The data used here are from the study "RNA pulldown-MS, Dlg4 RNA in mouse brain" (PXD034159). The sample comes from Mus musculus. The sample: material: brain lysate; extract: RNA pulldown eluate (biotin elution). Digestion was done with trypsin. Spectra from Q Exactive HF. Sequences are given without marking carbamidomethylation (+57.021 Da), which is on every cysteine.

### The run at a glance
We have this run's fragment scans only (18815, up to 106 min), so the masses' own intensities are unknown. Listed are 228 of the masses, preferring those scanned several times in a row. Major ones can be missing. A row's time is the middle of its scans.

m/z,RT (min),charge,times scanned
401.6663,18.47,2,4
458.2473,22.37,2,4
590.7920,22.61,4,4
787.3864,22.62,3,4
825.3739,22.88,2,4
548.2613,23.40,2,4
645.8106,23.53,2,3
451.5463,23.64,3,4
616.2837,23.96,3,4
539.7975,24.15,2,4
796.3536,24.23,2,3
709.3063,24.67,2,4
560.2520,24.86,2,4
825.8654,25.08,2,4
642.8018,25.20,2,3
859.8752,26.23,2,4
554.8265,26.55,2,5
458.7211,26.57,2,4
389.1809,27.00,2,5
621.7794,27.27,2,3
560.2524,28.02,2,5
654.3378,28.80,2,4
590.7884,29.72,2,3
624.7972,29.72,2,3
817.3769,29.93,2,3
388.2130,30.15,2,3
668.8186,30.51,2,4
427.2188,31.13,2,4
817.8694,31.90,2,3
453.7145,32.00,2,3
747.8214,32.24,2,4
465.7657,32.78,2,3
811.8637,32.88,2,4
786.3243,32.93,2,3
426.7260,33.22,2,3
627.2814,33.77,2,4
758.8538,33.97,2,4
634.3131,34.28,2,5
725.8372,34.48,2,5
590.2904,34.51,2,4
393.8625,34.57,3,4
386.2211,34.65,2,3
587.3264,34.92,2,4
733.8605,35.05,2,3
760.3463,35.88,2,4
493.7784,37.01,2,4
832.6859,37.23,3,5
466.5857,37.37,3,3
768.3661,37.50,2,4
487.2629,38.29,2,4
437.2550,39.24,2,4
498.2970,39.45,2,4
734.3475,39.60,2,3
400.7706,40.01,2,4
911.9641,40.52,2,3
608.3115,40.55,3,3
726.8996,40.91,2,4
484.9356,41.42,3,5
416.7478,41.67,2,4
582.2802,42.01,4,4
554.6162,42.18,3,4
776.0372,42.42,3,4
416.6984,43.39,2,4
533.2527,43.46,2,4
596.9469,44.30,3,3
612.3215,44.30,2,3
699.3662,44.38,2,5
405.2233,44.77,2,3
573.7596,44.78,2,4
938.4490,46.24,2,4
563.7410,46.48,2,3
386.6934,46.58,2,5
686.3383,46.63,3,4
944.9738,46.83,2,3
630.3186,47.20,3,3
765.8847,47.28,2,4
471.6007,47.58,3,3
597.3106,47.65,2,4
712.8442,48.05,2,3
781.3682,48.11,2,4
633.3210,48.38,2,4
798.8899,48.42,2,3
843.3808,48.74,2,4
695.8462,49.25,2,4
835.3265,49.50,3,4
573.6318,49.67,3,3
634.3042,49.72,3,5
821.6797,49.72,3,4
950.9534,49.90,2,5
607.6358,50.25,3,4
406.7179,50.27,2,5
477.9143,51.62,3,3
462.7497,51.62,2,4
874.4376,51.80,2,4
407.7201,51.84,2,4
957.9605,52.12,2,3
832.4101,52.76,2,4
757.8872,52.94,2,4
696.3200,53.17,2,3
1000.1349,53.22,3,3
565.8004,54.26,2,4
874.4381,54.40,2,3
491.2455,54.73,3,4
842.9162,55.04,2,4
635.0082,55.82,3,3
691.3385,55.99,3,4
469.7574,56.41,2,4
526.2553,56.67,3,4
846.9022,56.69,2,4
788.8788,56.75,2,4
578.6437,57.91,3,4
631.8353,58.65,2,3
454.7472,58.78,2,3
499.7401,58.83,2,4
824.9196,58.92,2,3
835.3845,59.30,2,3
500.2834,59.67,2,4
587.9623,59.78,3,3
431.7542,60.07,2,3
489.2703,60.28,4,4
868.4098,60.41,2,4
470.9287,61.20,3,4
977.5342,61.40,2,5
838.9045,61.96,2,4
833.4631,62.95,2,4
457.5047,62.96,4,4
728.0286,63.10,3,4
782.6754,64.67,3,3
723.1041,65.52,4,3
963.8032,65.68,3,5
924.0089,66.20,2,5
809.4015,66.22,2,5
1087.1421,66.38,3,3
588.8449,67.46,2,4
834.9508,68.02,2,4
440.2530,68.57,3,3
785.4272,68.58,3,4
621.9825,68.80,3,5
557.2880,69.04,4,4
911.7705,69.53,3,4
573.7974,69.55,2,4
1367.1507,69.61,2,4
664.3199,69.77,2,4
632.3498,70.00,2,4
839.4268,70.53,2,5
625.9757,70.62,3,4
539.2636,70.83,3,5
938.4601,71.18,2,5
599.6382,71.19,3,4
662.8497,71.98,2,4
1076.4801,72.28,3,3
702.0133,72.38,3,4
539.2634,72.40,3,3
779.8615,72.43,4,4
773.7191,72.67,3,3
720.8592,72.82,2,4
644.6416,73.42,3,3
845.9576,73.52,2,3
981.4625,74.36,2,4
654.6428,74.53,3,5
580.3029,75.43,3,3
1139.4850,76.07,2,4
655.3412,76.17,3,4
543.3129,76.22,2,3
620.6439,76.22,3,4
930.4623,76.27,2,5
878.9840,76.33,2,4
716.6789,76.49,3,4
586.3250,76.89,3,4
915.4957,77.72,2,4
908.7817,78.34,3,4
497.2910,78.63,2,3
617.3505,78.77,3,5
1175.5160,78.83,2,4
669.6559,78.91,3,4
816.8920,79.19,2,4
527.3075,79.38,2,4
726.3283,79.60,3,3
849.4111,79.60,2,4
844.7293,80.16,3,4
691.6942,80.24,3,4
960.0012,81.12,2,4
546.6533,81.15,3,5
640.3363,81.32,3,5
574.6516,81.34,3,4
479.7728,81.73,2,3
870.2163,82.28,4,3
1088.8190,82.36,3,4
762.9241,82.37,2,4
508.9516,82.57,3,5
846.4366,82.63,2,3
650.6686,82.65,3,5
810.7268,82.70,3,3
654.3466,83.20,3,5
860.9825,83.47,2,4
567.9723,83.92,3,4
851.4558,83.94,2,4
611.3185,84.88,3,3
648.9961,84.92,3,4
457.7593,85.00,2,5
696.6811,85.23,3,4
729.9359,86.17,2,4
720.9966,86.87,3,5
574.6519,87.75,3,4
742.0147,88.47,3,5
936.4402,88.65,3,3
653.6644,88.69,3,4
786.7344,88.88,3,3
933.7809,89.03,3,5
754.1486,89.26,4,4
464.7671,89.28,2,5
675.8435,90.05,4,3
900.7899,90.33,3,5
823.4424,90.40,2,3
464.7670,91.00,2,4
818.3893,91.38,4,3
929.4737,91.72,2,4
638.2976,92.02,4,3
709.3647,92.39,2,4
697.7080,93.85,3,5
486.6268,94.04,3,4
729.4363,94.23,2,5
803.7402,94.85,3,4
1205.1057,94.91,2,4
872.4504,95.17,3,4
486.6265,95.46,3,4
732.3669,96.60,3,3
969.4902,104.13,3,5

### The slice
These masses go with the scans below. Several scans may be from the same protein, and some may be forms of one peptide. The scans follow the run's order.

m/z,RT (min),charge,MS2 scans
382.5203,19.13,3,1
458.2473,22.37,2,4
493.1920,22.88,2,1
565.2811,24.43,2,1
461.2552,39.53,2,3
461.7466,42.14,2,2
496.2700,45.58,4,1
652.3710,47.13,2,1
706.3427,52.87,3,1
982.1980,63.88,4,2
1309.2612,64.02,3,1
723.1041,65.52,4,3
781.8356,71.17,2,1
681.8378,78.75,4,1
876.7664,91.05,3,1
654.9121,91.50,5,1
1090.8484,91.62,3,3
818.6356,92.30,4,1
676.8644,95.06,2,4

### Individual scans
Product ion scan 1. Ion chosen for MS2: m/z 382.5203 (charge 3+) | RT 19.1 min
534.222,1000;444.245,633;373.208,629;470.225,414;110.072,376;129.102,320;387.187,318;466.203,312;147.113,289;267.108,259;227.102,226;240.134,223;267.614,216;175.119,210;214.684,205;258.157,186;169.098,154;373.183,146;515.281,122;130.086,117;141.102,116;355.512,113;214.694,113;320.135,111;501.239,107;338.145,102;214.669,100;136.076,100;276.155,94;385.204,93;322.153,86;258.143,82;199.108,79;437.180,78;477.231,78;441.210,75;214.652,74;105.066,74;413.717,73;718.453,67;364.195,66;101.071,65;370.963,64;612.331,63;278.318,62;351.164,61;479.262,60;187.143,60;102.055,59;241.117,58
Fragment ions: 102.055 is imm E | 129.102 is y1-H2O | 130.086 is y1-NH3 | 141.102 is int PA-CO | 147.113 is y1 | 169.098 is int PA | 199.108 is int PE-CO | 227.102 is int PE | 240.134 is b2-H2O | 241.117 is b2-NH3 | 258.143 is b2 | 267.614 is b4(2+) | 276.155 is y2 | 373.208 is y3 | 387.187 is b3 | 444.245 is y4 | 470.225 is b4-CH4SO | 515.281 is y5 | 534.222 is b4 | 612.331 is y6
Best candidate: KEEM(+15.99)PAAPEK
Certainty: 99%
Next best: -
Protein: Neurofilament heavy polypeptide (Nefh, P19246)

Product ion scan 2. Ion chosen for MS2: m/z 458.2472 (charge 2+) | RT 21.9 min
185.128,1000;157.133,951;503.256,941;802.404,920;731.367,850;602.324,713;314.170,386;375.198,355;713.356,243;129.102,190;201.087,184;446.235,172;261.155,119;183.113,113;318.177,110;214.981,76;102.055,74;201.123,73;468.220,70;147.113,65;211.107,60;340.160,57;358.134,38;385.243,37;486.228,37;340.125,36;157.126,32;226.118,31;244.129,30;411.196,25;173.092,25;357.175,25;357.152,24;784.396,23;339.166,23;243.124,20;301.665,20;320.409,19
Fragment ions: 102.055 is imm E | 129.102 is y1-H2O | 147.113 is y1 | 157.133 is a2 | 173.092 is int AE-CO | 185.128 is b2 | 201.087 is int AE | 244.129 is y2-NH3 | 261.155 is y2 | 301.665 is y7(2+) | 314.170 is b3 | 318.177 is y3 | 357.175 is int AEVG | 375.198 is y4 | 446.235 is y5 | 486.228 is y6-NH3 | 503.256 is y6 | 602.324 is y7 | 713.356 is y8-H2O | 731.367 is y8 | 784.396 is y9-H2O | 802.404 is y9
Best candidate: IAEVGAGGNK
Certainty: 99%
Next best: -
Protein: Transcriptional activator protein Pur-alpha (Pura, P42669)

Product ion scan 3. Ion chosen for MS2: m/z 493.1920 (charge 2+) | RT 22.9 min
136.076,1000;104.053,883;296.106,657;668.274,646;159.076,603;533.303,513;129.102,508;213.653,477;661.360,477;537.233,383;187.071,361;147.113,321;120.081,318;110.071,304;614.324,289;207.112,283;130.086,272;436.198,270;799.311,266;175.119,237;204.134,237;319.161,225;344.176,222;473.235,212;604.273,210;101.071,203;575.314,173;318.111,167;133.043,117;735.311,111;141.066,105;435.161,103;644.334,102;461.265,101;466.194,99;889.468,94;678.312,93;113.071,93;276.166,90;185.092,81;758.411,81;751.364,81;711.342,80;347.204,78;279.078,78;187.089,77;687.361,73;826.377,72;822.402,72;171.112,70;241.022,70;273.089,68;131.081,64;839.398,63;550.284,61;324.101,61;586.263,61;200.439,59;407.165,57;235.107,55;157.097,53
Fragment ions: 104.053 is imm M | 129.102 is y1-H2O | 130.086 is y1-NH3 | 147.113 is y1 | 159.076 is a2 | 187.071 is b2 | 204.134 is y2 | 318.111 is b3 | 319.161 is y3 | 466.194 is y4 | 473.235 is y5-CH4SO | 537.233 is y5 | 604.273 is y6-CH4SO | 668.274 is y6 | 735.311 is y7-CH4SO | 799.311 is y7
Best candidate: DAMMAM(+15.99)N(+0.98)GK
Certainty: 99%
Next best: -
Protein: Cold-inducible RNA-binding protein (Cirbp, P60824)

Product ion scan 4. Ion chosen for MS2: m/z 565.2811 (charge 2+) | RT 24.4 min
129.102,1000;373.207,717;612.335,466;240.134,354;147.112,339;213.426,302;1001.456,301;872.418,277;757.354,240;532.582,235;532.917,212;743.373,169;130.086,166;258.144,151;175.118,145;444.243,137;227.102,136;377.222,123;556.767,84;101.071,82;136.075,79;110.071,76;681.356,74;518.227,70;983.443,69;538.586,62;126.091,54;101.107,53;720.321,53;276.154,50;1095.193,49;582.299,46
Compared with scan 1, the neutral mass is about 15.99 Da lighter. Shared peaks include that scan's b2, y1, y2, y3, y4 and y6. Moved by the same mass: that scan's b4 to 518.227.
Fragment ions: 101.107 is a1 | 129.102 is y1-H2O | 130.086 is y1-NH3 | 147.112 is y1 | 227.102 is int PE | 240.134 is b2-H2O | 258.144 is b2 | 276.154 is y2 | 373.207 is y3 | 444.243 is y4 | 518.227 is b4 | 556.767 is parent-NH3(2+) | 612.335 is y6 | 743.373 is y7 | 757.354 is b7 | 872.418 is y8 | 983.443 is b9 | 1001.456 is y9
Best candidate: KEEMPAAPEK
Certainty: 99%
Next best: -
Protein: Neurofilament heavy polypeptide (Nefh, P19246)

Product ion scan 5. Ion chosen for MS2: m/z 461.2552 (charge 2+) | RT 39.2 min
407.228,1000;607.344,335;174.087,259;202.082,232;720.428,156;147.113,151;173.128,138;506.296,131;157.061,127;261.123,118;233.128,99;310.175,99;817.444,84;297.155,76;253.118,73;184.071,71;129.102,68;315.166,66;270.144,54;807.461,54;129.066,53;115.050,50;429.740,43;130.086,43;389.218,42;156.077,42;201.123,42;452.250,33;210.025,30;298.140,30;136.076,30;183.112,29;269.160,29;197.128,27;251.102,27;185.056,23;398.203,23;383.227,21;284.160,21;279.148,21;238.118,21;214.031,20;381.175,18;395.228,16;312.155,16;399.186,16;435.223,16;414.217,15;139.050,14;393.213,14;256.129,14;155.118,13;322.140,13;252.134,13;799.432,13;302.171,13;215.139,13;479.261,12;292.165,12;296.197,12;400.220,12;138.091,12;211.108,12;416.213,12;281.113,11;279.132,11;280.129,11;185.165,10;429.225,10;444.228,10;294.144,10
Fragment ions: 129.102 is y1-H2O | 130.086 is y1-NH3 | 136.076 is imm Y | 147.113 is y1 | 173.128 is int SI-CO | 174.087 is a2 | 183.112 is int SI-H2O | 184.071 is b2-H2O | 185.056 is b2-NH3 | 197.128 is int VP | 201.123 is int SI | 202.082 is b2 | 215.139 is int IT | 233.128 is int PY-CO | 261.123 is int PY | 284.160 is int SIT-H2O | 292.165 is y2-H2O | 297.155 is b3-H2O | 298.140 is b3-NH3 | 302.171 is int SIT | 310.175 is y2 | 315.166 is b3 | 389.218 is y3-H2O | 395.228 is y7-H2O(2+) | 398.203 is b4-H2O | 399.186 is b4-NH3 | 407.228 is y3 | 416.213 is b4 | 452.250 is parent-H2O(2+) | 506.296 is y4 | 607.344 is y5 | 720.428 is y6 | 807.461 is y7
Best candidate: NSITVPYK
Certainty: 99%
Next best: -
Protein: Transcriptional activator protein Pur-alpha (Pura, P42669)

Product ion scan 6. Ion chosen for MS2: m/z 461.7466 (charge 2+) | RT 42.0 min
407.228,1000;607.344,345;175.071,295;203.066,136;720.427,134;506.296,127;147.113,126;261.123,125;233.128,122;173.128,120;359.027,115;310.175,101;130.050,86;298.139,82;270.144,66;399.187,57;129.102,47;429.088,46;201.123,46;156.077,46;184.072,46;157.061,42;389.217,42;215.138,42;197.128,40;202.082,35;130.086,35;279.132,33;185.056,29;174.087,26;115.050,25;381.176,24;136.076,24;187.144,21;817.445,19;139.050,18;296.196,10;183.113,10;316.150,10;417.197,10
Compared with scan 5, the neutral mass is about 0.98 Da heavier. The peaks in common include that scan's y1, y2, y3, y4, y5 and y6. Shifted by that mass: scan 5's b2 to 203.066, b3 to 316.150, b4 to 417.197.
Fragment ions: 129.102 is y1-H2O | 130.086 is y1-NH3 | 136.076 is imm Y | 147.113 is y1 | 173.128 is int SI-CO | 175.071 is a2 | 183.113 is int SI-H2O | 185.056 is b2-H2O | 187.144 is int IT-CO | 197.128 is int VP | 201.123 is int SI | 203.066 is b2 | 215.138 is int IT | 233.128 is int PY-CO | 261.123 is int PY | 298.139 is b3-H2O | 310.175 is y2 | 316.150 is b3 | 389.217 is y3-H2O | 399.187 is b4-H2O | 407.228 is y3 | 417.197 is b4 | 506.296 is y4 | 607.344 is y5 | 720.427 is y6
Best candidate: N(+0.98)SITVPYK
Certainty: 98%
Next best: -
Protein: Transcriptional activator protein Pur-alpha (Pura, P42669)

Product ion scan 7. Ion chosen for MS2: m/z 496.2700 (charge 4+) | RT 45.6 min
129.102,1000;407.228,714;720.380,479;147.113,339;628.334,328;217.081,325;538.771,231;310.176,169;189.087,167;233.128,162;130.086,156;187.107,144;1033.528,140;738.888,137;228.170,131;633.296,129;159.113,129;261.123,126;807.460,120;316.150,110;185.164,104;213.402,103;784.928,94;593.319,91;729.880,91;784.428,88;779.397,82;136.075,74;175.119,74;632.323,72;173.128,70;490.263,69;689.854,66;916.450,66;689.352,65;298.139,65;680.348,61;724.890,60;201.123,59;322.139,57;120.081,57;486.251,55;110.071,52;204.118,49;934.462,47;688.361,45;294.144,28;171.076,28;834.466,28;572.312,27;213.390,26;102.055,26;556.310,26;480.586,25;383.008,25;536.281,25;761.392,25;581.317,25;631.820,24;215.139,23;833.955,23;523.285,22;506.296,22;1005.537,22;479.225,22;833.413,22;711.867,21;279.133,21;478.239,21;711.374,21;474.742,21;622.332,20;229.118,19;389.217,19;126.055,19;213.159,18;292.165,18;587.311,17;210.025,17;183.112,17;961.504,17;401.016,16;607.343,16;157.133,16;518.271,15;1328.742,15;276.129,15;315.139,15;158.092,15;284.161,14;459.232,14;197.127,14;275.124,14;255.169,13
Relative to scan 6, this peptide measures about 1059.57 Da heavier. Recurring here: that scan's y1, y2, y3, y4 and y5.
Fragment ions: 102.055 is imm E | 129.102 is y1-H2O | 130.086 is y1-NH3 | 136.075 is imm Y | 147.113 is y1 | 159.113 is a2 | 173.128 is int SI-CO | 183.112 is int SI-H2O | 187.107 is b2 | 189.087 is int SE-CO | 197.127 is int VP | 201.123 is int SI | 204.118 is y3(2+) | 215.139 is int IT | 217.081 is int SE | 228.170 is int VK | 229.118 is int EV | 233.128 is int PY-CO | 261.123 is int PY | 292.165 is y2-H2O | 298.139 is b3-H2O | 310.176 is y2 | 316.150 is b3 | 389.217 is y3-H2O | 407.228 is y3 | 480.586 is y12(3+) | 490.263 is int KPTY | 506.296 is y4 | 518.271 is int PTYR | 523.285 is y13(3+) | 556.310 is y14(3+) | 607.343 is y5 | 628.334 is y16(3+) | 631.820 is b11(2+) | 633.296 is int PTYRN(+0.98) | 688.361 is b12(2+) | 711.374 is y12-H2O(2+) | 711.867 is y12-NH3(2+) | 720.380 is y12(2+) | 729.880 is b13-H2O(2+) | 738.888 is b13(2+) | 784.428 is y13(2+) | 784.928 is y13(2+) 13C | 807.460 is y7 | 833.955 is y14(2+)
Best candidate: VSEVKPTYRN(+0.98)SITVPYK
Certainty: 95%
Next best: -
Protein: Transcriptional activator protein Pur-alpha (Pura, P42669)

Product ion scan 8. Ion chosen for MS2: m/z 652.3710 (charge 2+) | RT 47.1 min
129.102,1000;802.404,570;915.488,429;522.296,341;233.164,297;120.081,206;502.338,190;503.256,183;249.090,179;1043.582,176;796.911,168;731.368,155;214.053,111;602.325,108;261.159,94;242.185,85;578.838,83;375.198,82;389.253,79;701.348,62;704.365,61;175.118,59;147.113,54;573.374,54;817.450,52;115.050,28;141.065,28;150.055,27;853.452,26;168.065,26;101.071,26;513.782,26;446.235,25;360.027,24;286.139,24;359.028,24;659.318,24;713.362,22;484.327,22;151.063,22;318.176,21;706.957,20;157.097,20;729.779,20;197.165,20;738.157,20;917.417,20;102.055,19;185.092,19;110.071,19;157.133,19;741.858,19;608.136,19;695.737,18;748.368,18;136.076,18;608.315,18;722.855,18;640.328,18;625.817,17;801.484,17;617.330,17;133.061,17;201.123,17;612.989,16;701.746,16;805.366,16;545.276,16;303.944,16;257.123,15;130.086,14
Against scan 2, this peptide measures about 388.25 Da heavier. The peaks in common include scan 2's y1, y3, y4, y5, y6, y7, y8 and y9. Shifted by that mass: that scan's b2 to 573.374 (b5 here).
Fragment ions: 102.055 is imm E | 115.050 is int GG | 120.081 is imm F | 129.102 is y1-H2O | 130.086 is y1-NH3 | 147.113 is y1 | 157.097 is int VG | 233.164 is a2 | 242.185 is int LK | 261.159 is b2 | 286.139 is int EVG | 318.176 is y3 | 375.198 is y4 | 389.253 is b3 | 446.235 is y5 | 484.327 is b4-H2O | 502.338 is b4 | 503.256 is y6 | 513.782 is b11-NH3(2+) | 522.296 is b11(2+) | 573.374 is b5 | 578.838 is y12(2+) | 602.325 is y7 | 713.362 is y8-H2O | 731.368 is y8 | 801.484 is b7 | 802.404 is y9 | 915.488 is y10 | 1043.582 is b11
Best candidate: FLKIAEVGAGGNK
Certainty: 99%
Next best: -
Protein: Transcriptional activator protein Pur-alpha (Pura, P42669)

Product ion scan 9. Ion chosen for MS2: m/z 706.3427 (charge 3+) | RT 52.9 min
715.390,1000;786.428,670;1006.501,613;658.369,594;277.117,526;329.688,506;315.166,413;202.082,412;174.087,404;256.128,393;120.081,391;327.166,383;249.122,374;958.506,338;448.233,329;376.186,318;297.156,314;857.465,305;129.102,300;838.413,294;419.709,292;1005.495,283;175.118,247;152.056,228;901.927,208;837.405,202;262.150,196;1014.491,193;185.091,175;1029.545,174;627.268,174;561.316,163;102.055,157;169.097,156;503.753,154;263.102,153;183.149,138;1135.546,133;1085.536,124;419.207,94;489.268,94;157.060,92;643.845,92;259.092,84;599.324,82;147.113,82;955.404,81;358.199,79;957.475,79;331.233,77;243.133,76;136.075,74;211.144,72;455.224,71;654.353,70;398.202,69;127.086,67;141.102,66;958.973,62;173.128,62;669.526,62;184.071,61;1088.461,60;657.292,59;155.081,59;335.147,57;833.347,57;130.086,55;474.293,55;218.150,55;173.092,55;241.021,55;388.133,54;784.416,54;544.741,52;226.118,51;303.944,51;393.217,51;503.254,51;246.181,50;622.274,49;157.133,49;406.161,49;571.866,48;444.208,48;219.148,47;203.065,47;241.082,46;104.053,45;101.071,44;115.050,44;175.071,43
Fragment ions: 102.055 is imm E | 127.086 is int GP-CO | 155.081 is int GP | 173.092 is int AT | 174.087 is a2 | 175.118 is y1 | 183.149 is int PI-CO | 184.071 is b2-H2O | 202.082 is b2 | 211.144 is int PI | 226.118 is int AGP | 241.082 is int EE-H2O | 243.133 is int IE | 259.092 is int EE | 297.156 is b3-H2O | 315.166 is b3 | 329.688 is y5(2+) | 335.147 is y2 | 358.199 is y6(2+) | 388.133 is int EEE | 444.208 is b4 | 448.233 is y3 | 544.741 is b9(2+) | 561.316 is y4 | 622.274 is b11-NH3(2+) | 643.845 is y12(2+) | 657.292 is b12-H2O(2+) | 658.369 is y5 | 715.390 is y6 | 786.428 is y7 | 837.405 is y15(2+) | 857.465 is y8 | 901.927 is y16(2+) | 958.506 is y9 | 1029.545 is y10 | 1088.461 is b9
Best candidate: NSIEEEEKEATAAGPIICR
Certainty: 99%
Next best: -
Protein: Proton myo-inositol cotransporter (Slc2a13, Q3UHK1)

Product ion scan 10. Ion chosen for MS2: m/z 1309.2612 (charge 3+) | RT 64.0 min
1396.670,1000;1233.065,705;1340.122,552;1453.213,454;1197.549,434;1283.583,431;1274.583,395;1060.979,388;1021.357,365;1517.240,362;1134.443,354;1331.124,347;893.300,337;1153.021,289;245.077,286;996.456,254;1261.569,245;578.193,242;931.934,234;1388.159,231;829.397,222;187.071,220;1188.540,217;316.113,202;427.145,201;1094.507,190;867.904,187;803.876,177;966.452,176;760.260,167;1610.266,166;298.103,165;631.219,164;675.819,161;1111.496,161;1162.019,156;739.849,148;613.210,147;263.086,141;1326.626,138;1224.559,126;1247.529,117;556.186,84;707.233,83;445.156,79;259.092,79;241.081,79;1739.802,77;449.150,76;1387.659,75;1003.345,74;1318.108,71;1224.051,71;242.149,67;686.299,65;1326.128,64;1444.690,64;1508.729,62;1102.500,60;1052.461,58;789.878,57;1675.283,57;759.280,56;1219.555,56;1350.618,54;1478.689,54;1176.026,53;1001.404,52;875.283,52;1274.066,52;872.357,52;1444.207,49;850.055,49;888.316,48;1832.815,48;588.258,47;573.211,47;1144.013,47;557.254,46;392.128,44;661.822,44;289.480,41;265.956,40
Fragment ions: 187.071 is int GE | 241.081 is int EE-H2O | 242.149 is int QL | 245.077 is y2-H2O | 259.092 is int EE | 263.086 is y2 | 298.103 is int GEE-H2O | 316.113 is int GEE | 392.128 is y3 | 445.156 is int GEEE | 449.150 is y4 | 578.193 is y5 | 588.258 is b5 | 675.819 is b11(2+) | 707.233 is y6 | 739.849 is b12(2+) | 803.876 is b13(2+) | 829.397 is b7 | 867.904 is b14(2+) | 875.283 is y8-H2O | 893.300 is y8 | 931.934 is b15(2+) | 966.452 is b8 | 996.456 is b16(2+) | 1003.345 is y9-H2O | 1021.357 is y9 | 1052.461 is b17-NH3(2+) | 1060.979 is b17(2+) | 1094.507 is b9 | 1102.500 is b18-H2O(2+) | 1111.496 is b18(2+) | 1134.443 is y10 | 1153.021 is b19-H2O(2+) | 1162.019 is b19(2+) | 1188.540 is b20-H2O(2+) | 1197.549 is b20(2+) | 1224.051 is b21-H2O(2+) | 1224.559 is b21-NH3(2+) | 1233.065 is b21(2+) | 1247.529 is y11 | 1274.583 is b22-H2O(2+) | 1283.583 is b22(2+) | 1331.124 is b23-H2O(2+) | 1340.122 is b23(2+) | 1350.618 is b11 | 1387.659 is b24-H2O(2+) | 1388.159 is b24-NH3(2+) | 1396.670 is b24(2+) | 1444.207 is b25-H2O(2+) | 1444.690 is b25-NH3(2+) | 1453.213 is b25(2+) | 1478.689 is b12 | 1508.729 is b26-NH3(2+) | 1517.240 is b26(2+) | 1610.266 is b28(2+)
Best candidate: RAACEQLHQQQQQQQEETTAATLLLQGEEEGEED
Certainty: 99%
Next best: -
Protein: Transcriptional activator protein Pur-alpha (Pura, P42669)

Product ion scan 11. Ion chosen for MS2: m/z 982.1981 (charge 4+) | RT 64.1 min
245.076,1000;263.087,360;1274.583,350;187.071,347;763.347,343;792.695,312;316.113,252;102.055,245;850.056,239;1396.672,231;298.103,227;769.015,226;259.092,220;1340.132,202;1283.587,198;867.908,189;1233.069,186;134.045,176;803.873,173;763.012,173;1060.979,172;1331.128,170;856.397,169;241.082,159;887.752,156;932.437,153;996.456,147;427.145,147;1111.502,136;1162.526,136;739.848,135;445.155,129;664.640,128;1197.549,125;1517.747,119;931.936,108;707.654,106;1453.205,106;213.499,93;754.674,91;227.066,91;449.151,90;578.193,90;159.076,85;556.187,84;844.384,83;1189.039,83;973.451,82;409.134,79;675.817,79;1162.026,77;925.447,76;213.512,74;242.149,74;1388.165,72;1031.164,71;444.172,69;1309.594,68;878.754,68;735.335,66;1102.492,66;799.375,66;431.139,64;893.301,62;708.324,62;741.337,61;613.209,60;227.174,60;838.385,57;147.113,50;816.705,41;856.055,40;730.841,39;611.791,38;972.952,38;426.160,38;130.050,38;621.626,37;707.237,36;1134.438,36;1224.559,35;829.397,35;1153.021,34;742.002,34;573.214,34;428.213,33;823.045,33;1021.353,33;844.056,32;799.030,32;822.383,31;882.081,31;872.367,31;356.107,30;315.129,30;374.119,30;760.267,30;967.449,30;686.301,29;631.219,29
Same neutral mass as scan 10, at another charge and at about the same time. Shared peaks include scan 10's b25(2+), y2, y4, y5, y6, y8, y9 and y10.
Fragment ions: 102.055 is imm E | 134.045 is y1 | 159.076 is int GE-CO | 187.071 is int GE | 227.174 is int LL | 241.082 is int EE-H2O | 242.149 is int QL | 245.076 is y2-H2O | 259.092 is int EE | 263.087 is y2 | 298.103 is int GEE-H2O | 315.129 is int QGE | 316.113 is int GEE | 374.119 is y3-H2O | 428.213 is int LQGE | 431.139 is y4-H2O | 444.172 is int QGEE | 445.155 is int GEEE | 449.151 is y4 | 578.193 is y5 | 611.791 is b10(2+) | 621.626 is b15(3+) | 664.640 is b16(3+) | 675.817 is b11(2+) | 707.237 is y6 | 707.654 is b17(3+) | 730.841 is b12-H2O(2+) | 739.848 is b12(2+) | 741.337 is b18(3+) | 803.873 is b13(2+) | 822.383 is b21(3+) | 829.397 is b7 | 856.055 is b22(3+) | 867.908 is b14(2+) | 893.301 is y8 | 931.936 is b15(2+) | 932.437 is b15(2+) 13C | 996.456 is b16(2+) | 1021.353 is y9 | 1060.979 is b17(2+) | 1102.492 is b18-H2O(2+) | 1111.502 is b18(2+) | 1134.438 is y10 | 1153.021 is b19-H2O(2+) | 1162.026 is b19(2+) | 1162.526 is b19(2+) 13C | 1189.039 is b20-NH3(2+) | 1197.549 is b20(2+) | 1224.559 is b21-NH3(2+) | 1233.069 is b21(2+) | 1274.583 is b22-H2O(2+) | 1283.587 is b22(2+) | 1331.128 is b23-H2O(2+) | 1340.132 is b23(2+) | 1388.165 is b24-NH3(2+) | 1396.672 is b24(2+) | 1453.205 is b25(2+)
Best candidate: RAACEQLHQQQQQQQEETTAATLLLQGEEEGEED
Certainty: 99%
Next best: -
Protein: Transcriptional activator protein Pur-alpha (Pura, P42669)

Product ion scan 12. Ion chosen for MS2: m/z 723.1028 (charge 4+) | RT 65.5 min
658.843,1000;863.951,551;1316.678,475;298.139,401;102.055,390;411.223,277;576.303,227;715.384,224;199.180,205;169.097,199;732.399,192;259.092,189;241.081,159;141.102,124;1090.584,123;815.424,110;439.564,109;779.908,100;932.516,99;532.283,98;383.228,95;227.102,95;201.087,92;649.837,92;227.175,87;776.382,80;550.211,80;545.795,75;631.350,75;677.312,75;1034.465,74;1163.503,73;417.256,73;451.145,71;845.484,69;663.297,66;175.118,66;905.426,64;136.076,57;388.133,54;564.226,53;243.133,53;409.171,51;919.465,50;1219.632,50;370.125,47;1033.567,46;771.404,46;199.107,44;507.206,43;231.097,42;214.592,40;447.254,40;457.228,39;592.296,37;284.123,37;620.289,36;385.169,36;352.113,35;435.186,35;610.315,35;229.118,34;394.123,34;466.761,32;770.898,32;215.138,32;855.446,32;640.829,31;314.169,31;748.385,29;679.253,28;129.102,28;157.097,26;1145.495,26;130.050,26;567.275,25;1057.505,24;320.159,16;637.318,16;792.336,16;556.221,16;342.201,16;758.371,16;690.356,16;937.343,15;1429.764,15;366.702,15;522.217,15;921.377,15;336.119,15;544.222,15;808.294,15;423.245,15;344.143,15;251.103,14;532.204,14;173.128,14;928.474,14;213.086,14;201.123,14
Fragment ions: 102.055 is imm E | 129.102 is int GV-CO | 136.076 is imm Y | 141.102 is int PA-CO | 157.097 is int GV | 169.097 is int PA | 173.128 is int SL-CO | 175.118 is y1 | 199.107 is int EP-CO | 199.180 is a2 | 201.087 is int AE | 201.123 is int SL | 215.138 is int LT | 227.102 is int EP | 227.175 is b2 | 229.118 is int ID | 231.097 is int EE-CO | 241.081 is int EE-H2O | 243.133 is int EL | 259.092 is int EE | 284.123 is int PEG | 298.139 is int EPA | 314.169 is int AEL | 320.159 is int YGV | 336.119 is int DYG | 342.201 is b3 | 344.143 is int IDD | 366.702 is y6(2+) | 370.125 is int EEE-H2O | 385.169 is int PEGT | 388.133 is int EEE | 394.123 is int DDY | 411.223 is int PAEL | 417.256 is y3 | 423.245 is y7(2+) | 435.186 is int DYGV | 439.564 is y12(3+) | 451.145 is int DDYG | 457.228 is b4 | 466.761 is y8(2+) | 507.206 is int IDDY | 532.283 is y4 | 545.795 is y10(2+) | 576.303 is y16(3+) | 592.296 is a5 | 610.315 is y11(2+) | 620.289 is b5 | 631.350 is y5 | 637.318 is int PAELPE | 649.837 is y12-H2O(2+) | 658.843 is y12(2+) | 677.312 is b6 | 715.384 is y13(2+) | 732.399 is y6 | 748.385 is a7 | 758.371 is b7-H2O | 770.898 is y14-H2O(2+) | 771.404 is y14-H2O(2+) 13C | 776.382 is b7 | 779.908 is y14(2+) | 815.424 is y15(2+) | 845.484 is y7 | 863.951 is y16(2+) | 905.426 is b8 | 919.465 is y17-H2O(2+) | 928.474 is y17(2+) | 932.516 is y8 | 1033.567 is y9 | 1034.465 is b9 | 1057.505 is y19(2+) | 1090.584 is y10 | 1145.495 is b10-H2O | 1163.503 is b10 | 1219.632 is y11 | 1316.678 is y12 | 1429.764 is y13
Best candidate: LIDDYGVEEEPAELPEGTSLTVDNKR
Certainty: 99%
Next best: -
Protein: Transcriptional activator protein Pur-alpha (Pura, P42669)

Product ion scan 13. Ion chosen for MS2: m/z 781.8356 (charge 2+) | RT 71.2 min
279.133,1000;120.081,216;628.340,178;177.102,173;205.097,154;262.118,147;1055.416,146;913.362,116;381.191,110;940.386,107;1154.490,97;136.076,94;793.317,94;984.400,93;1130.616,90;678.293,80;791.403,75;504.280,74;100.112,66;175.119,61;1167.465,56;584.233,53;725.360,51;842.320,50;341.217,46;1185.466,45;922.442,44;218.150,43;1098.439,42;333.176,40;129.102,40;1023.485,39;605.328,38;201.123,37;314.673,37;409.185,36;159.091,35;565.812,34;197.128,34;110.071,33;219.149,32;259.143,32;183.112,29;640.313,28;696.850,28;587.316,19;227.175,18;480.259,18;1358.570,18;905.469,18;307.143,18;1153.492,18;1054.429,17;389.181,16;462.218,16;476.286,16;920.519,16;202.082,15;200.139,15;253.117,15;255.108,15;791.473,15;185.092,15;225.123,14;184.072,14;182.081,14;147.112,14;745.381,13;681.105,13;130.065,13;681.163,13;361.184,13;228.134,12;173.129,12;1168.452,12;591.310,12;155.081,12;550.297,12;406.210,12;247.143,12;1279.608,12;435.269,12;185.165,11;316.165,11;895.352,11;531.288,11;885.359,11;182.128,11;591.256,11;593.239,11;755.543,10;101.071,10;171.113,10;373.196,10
Fragment ions: nothing assigned
Best candidate: none found

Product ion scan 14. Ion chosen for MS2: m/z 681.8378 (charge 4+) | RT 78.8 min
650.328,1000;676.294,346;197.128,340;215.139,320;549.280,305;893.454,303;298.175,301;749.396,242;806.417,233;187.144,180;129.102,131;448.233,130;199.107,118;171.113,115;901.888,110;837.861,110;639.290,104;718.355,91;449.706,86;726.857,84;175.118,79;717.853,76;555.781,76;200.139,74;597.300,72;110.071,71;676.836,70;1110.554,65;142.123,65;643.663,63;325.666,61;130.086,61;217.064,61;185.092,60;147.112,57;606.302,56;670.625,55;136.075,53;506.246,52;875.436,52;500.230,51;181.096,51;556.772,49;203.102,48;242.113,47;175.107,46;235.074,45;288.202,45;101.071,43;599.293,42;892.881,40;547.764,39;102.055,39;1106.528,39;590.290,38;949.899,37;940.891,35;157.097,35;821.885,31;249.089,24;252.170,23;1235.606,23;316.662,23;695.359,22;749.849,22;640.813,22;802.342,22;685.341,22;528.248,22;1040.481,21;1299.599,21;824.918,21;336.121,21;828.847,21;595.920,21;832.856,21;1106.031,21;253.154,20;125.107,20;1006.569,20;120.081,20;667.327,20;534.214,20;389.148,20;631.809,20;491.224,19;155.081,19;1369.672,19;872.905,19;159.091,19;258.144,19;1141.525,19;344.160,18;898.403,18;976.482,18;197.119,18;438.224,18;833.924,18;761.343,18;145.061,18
Fragment ions: 110.071 is imm H | 129.102 is int GV-CO | 136.075 is imm Y | 145.061 is int SG | 157.097 is int GV | 171.113 is int TP-CO | 175.107 is int TT-CO | 175.118 is y1 | 181.096 is int TP-H2O | 185.092 is int TT-H2O | 187.144 is a2 | 197.128 is b2-H2O | 199.107 is int TP | 203.102 is int TT | 215.139 is b2 | 217.064 is int M(+15.99)S-H2O | 235.074 is int M(+15.99)S | 249.089 is int TM(+15.99) | 258.144 is int VSA | 288.202 is y2 | 298.175 is b3-H2O | 316.662 is y5-H2O(2+) | 325.666 is y5(2+) | 336.121 is int YGD | 438.224 is y8-H2O(2+) | 448.233 is y3 | 549.280 is y4 | 650.328 is y5 | 749.396 is y6 | 806.417 is y7 | 833.924 is b16-H2O(2+) | 875.436 is y8-H2O | 893.454 is y8 | 976.482 is y9-CH4SO | 1040.481 is y9 | 1106.031 is y20(2+) | 1106.528 is y20(2+) 13C | 1141.525 is y10 | 1235.606 is y12-CH4SO | 1299.599 is y12
Best candidate: LTTPTYGDLNHLVSATM(+15.99)SGVTTCLR
Certainty: 99%
Next best: -
Protein: Tubulin beta-2A chain (Tubb2a, Q7TMM9) (or a close relative)

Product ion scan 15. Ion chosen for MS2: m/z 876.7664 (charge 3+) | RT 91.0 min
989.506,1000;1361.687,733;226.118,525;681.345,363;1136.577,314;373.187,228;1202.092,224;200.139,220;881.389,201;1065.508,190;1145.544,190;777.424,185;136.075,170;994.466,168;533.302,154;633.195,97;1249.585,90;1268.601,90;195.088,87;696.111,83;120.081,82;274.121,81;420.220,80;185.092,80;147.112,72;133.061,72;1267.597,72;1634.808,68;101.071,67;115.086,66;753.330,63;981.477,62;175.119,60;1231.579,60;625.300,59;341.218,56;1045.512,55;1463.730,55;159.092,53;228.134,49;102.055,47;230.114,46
Fragment ions: nothing assigned
Best candidate: no peptide assigned

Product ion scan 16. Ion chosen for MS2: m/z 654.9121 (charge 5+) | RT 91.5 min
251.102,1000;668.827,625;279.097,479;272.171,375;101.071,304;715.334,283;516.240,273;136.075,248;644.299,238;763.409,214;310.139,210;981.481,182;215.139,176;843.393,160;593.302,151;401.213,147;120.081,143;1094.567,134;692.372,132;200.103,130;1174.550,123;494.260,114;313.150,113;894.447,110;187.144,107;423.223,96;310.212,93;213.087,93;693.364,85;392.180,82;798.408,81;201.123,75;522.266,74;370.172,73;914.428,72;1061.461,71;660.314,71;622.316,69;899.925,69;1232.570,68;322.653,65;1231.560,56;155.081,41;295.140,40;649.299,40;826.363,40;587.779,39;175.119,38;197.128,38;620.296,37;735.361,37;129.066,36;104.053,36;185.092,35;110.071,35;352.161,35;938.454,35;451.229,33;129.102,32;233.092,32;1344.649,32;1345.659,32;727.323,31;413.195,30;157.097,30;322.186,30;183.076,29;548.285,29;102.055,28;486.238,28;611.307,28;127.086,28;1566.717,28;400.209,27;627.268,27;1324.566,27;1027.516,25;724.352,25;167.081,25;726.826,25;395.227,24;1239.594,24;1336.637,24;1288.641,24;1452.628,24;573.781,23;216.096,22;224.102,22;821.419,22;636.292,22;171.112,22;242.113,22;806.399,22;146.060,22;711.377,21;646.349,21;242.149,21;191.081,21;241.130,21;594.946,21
Fragment ions: 101.071 is imm Q | 102.055 is imm E | 110.071 is imm H | 120.081 is imm F | 127.086 is int GP-CO | 136.075 is imm Y | 155.081 is int GP | 157.097 is int PS-CO | 167.081 is int PS-H2O | 171.112 is int LG | 175.119 is y1 | 185.092 is int PS | 200.103 is int AQ | 213.087 is int PD | 216.096 is int SQ | 224.102 is int GPS-H2O | 242.113 is int GPS | 242.149 is int QL | 251.102 is a2 | 272.171 is y2 | 279.097 is b2 | 295.140 is int PSQ-H2O | 310.139 is int PPD | 313.150 is int PSQ | 322.653 is y5(2+) | 370.172 is int GPSQ | 392.180 is b3 | 401.213 is y3 | 413.195 is y7-H2O(2+) | 423.223 is int PPDL | 494.260 is int PPDLA | 516.240 is y4 | 620.296 is y11(2+) | 622.316 is int PPDLAQ | 644.299 is y5 | 660.314 is y12-NH3(2+) | 668.827 is y12(2+) | 715.334 is y6 | 726.826 is b12(2+) | 727.323 is b12(2+) 13C | 826.363 is y7-NH3 | 843.393 is y7 | 914.428 is y8 | 1027.516 is y9 | 1239.594 is y11 | 1336.637 is y12 | 1452.628 is b12
Best candidate: DYLGDFIEHYAQLGPSQPPDLAQAQDEPR
Certainty: 99%
Next best: -
Protein: Transcriptional activator protein Pur-alpha (Pura, P42669)
Probably mixed in: LTLSMAVAAEFR/2 at m/z 654.85, with 215.139 is b2 | 322.186 is y2 | 451.229 is y3 | 522.266 is y4 | 593.302 is y5 | 692.372 is y6 | 763.409 is y7 | 894.447 is y8 | 981.481 is y9 | 1094.567 is y10

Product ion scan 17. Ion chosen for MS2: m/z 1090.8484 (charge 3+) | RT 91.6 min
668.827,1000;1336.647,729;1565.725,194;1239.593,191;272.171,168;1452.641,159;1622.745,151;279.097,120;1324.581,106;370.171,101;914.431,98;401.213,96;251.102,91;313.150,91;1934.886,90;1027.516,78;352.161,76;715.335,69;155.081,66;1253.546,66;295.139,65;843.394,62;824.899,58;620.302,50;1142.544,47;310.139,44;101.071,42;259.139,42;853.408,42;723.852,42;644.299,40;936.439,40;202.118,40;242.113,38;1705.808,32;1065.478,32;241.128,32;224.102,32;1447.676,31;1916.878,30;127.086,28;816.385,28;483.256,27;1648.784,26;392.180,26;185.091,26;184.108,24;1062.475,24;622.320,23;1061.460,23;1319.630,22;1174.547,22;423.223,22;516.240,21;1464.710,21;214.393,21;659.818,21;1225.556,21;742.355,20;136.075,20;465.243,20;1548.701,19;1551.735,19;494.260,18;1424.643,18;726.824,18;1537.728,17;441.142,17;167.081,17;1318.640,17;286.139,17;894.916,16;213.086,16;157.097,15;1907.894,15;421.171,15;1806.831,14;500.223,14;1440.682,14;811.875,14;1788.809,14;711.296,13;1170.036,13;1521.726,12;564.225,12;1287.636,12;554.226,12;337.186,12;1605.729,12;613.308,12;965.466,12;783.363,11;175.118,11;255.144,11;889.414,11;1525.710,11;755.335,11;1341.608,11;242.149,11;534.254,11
Same neutral mass as scan 16, at another charge and at about the same time. The peaks in common include scan 16's y6, y7, y8, y9, y11, y11(2+), y12 and y12(2+).
Fragment ions: 101.071 is imm Q | 127.086 is int GP-CO | 136.075 is imm Y | 155.081 is int GP | 157.097 is int PS-CO | 167.081 is int PS-H2O | 175.118 is y1 | 185.091 is int PS | 213.086 is int PD | 224.102 is int GPS-H2O | 242.113 is int GPS | 242.149 is int QL | 251.102 is a2 | 255.144 is y2-NH3 | 272.171 is y2 | 279.097 is b2 | 286.139 is int LGD | 295.139 is int PSQ-H2O | 310.139 is int PPD | 313.150 is int PSQ | 370.171 is int GPSQ | 392.180 is b3 | 401.213 is y3 | 423.223 is int PPDL | 494.260 is int PPDLA | 500.223 is int HYAQ | 516.240 is y4 | 564.225 is b5 | 620.302 is y11(2+) | 622.320 is int PPDLAQ | 644.299 is y5 | 659.818 is y12-H2O(2+) | 668.827 is y12(2+) | 711.296 is b6 | 715.335 is y6 | 723.852 is y13-H2O(2+) | 726.824 is b12(2+) | 783.363 is b13(2+) | 811.875 is b14(2+) | 816.385 is y15-NH3(2+) | 824.899 is y15(2+) | 843.394 is y7 | 853.408 is y16(2+) | 894.916 is b16-H2O(2+) | 914.431 is y8 | 965.466 is y18-NH3(2+) | 1027.516 is y9 | 1142.544 is y10 | 1225.556 is a10 | 1239.593 is y11 | 1253.546 is b10 | 1318.640 is y12-H2O | 1319.630 is y12-NH3 | 1324.581 is b11 | 1336.647 is y12 | 1424.643 is a12 | 1447.676 is y13-NH3 | 1452.641 is b12 | 1464.710 is y13 | 1537.728 is a13 | 1548.701 is b28(2+) | 1551.735 is y14 | 1565.725 is b13 | 1605.729 is b14-NH3 | 1622.745 is b14 | 1648.784 is y15 | 1705.808 is y16 | 1788.809 is b16-H2O | 1806.831 is b16 | 1916.878 is b17-H2O | 1934.886 is b17
Best candidate: DYLGDFIEHYAQLGPSQPPDLAQAQDEPR
Certainty: 99%
Next best: -
Protein: Transcriptional activator protein Pur-alpha (Pura, P42669)

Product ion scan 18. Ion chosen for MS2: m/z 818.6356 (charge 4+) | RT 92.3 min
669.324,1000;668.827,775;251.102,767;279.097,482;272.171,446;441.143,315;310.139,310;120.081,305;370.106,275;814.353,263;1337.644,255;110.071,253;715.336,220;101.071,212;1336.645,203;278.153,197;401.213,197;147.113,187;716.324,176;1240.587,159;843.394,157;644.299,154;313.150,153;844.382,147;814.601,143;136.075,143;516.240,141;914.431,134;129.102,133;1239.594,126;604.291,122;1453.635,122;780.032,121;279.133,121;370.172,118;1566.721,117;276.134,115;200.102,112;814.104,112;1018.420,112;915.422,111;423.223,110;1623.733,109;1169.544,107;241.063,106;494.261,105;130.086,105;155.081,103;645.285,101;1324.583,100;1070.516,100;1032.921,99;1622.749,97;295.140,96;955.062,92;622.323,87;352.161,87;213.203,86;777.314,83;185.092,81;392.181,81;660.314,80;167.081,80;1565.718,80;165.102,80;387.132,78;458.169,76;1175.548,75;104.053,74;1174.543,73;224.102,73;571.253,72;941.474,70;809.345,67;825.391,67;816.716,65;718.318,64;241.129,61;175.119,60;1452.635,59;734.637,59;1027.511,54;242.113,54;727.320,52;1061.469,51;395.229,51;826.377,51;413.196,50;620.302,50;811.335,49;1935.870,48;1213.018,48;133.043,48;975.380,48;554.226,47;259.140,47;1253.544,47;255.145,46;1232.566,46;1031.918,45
Fragment ions: 101.071 is imm Q | 110.071 is imm H | 120.081 is imm F | 136.075 is imm Y | 175.119 is y1 | 224.102 is int GPS-H2O | 242.113 is int GPS | 251.102 is a2 | 255.145 is y2-NH3 | 272.171 is y2 | 279.097 is b2 | 295.140 is int PSQ-H2O | 310.139 is int PPD | 313.150 is int PSQ | 370.172 is int GPSQ | 392.181 is b3 | 401.213 is y3 | 413.196 is y7-H2O(2+) | 423.223 is int PPDL | 494.261 is int PPDLA | 516.240 is y4 | 620.302 is y11(2+) | 644.299 is y5 | 660.314 is y12-NH3(2+) | 668.827 is y12(2+) | 669.324 is y12(2+) 13C | 715.336 is y6 | 825.391 is y7-H2O | 843.394 is y7 | 914.431 is y8 | 1027.511 is y9 | 1239.594 is y11 | 1240.587 is y11 13C | 1253.544 is b10 | 1324.583 is b11 | 1336.645 is y12 | 1337.644 is y12 13C | 1452.635 is b12 | 1453.635 is b12 13C | 1565.718 is b13 | 1566.721 is b13 13C | 1622.749 is b14
Best candidate: DYLGDFIEHYAQLGPSQPPDLAQAQDEPR via the M+1 peak
Certainty: 35%
Next best: DYLGDFIEHYAQLGPSQ(+0.98)PPDLAQAQDEPR [30%]; DYLGDFIEHYAQ(+0.98)LGPSQPPDLAQAQDEPR [25%]; anything else [10%]
Protein: Transcriptional activator protein Pur-alpha (Pura, P42669)

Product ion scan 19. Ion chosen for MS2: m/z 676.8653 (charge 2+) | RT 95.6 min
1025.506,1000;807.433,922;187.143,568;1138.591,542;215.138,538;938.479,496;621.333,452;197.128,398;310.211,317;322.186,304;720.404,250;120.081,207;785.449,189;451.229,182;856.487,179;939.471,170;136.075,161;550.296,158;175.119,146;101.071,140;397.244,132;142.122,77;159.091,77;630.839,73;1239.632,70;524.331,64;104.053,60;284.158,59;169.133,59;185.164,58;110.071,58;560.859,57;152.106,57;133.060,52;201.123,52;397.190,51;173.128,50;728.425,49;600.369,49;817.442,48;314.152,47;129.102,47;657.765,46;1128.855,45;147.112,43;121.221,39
Fragment ions: 104.053 is imm M | 120.081 is imm F | 173.128 is int LS-CO | 175.119 is y1 | 187.143 is a2 | 197.128 is b2-H2O | 201.123 is int LS | 215.138 is b2 | 310.211 is b3-H2O | 322.186 is y2 | 397.244 is b4-H2O | 451.229 is y3 | 550.296 is y4 | 621.333 is y5 | 720.404 is y6 | 807.433 is y7 | 938.479 is y8 | 1025.506 is y9 | 1138.591 is y10 | 1239.632 is y11
Best candidate: LTLSMSVAVEFR
Certainty: 99%
Next best: -
Protein: Transcriptional activator protein Pur-alpha (Pura, P42669)

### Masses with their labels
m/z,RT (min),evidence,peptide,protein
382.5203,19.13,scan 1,KEEM(+15.99)PAAPEK,Nefh
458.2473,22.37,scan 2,IAEVGAGGNK,Pura
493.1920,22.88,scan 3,DAMMAM(+15.99)N(+0.98)GK,Cirbp
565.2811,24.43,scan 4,KEEMPAAPEK,Nefh
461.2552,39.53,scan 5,NSITVPYK,Pura
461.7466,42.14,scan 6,N(+0.98)SITVPYK,Pura
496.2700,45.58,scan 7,VSEVKPTYRN(+0.98)SITVPYK,Pura
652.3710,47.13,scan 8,FLKIAEVGAGGNK,Pura
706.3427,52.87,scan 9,NSIEEEEKEATAAGPIICR,Slc2a13
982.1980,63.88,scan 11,RAACEQLHQQQQQQQEETTAATLLLQGEEEGEED,Pura
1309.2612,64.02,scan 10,RAACEQLHQQQQQQQEETTAATLLLQGEEEGEED,Pura
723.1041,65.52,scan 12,LIDDYGVEEEPAELPEGTSLTVDNKR,Pura
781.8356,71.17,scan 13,unlabelled,-
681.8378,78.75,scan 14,LTTPTYGDLNHLVSATM(+15.99)SGVTTCLR,Tubb2a (or a close relative)
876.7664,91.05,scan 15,unlabelled,-
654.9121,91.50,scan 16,DYLGDFIEHYAQLGPSQPPDLAQAQDEPR,Pura
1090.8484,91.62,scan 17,DYLGDFIEHYAQLGPSQPPDLAQAQDEPR,Pura
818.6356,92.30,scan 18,DYLGDFIEHYAQLGPSQPPDLAQAQDEPR via the M+1 peak (modification uncertain),Pura
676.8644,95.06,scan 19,LTLSMSVAVEFR,Pura

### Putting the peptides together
- Scans 2, 5, 6, 7, 8, 10, 11, 12, 16, 17, 18 and 19: 8 peptides of Transcriptional activator protein Pur-alpha (Pura, P42669). These scans cover residues 84-96, 99-139, 204-229, 245-261 and 288-321 of its 321 residues.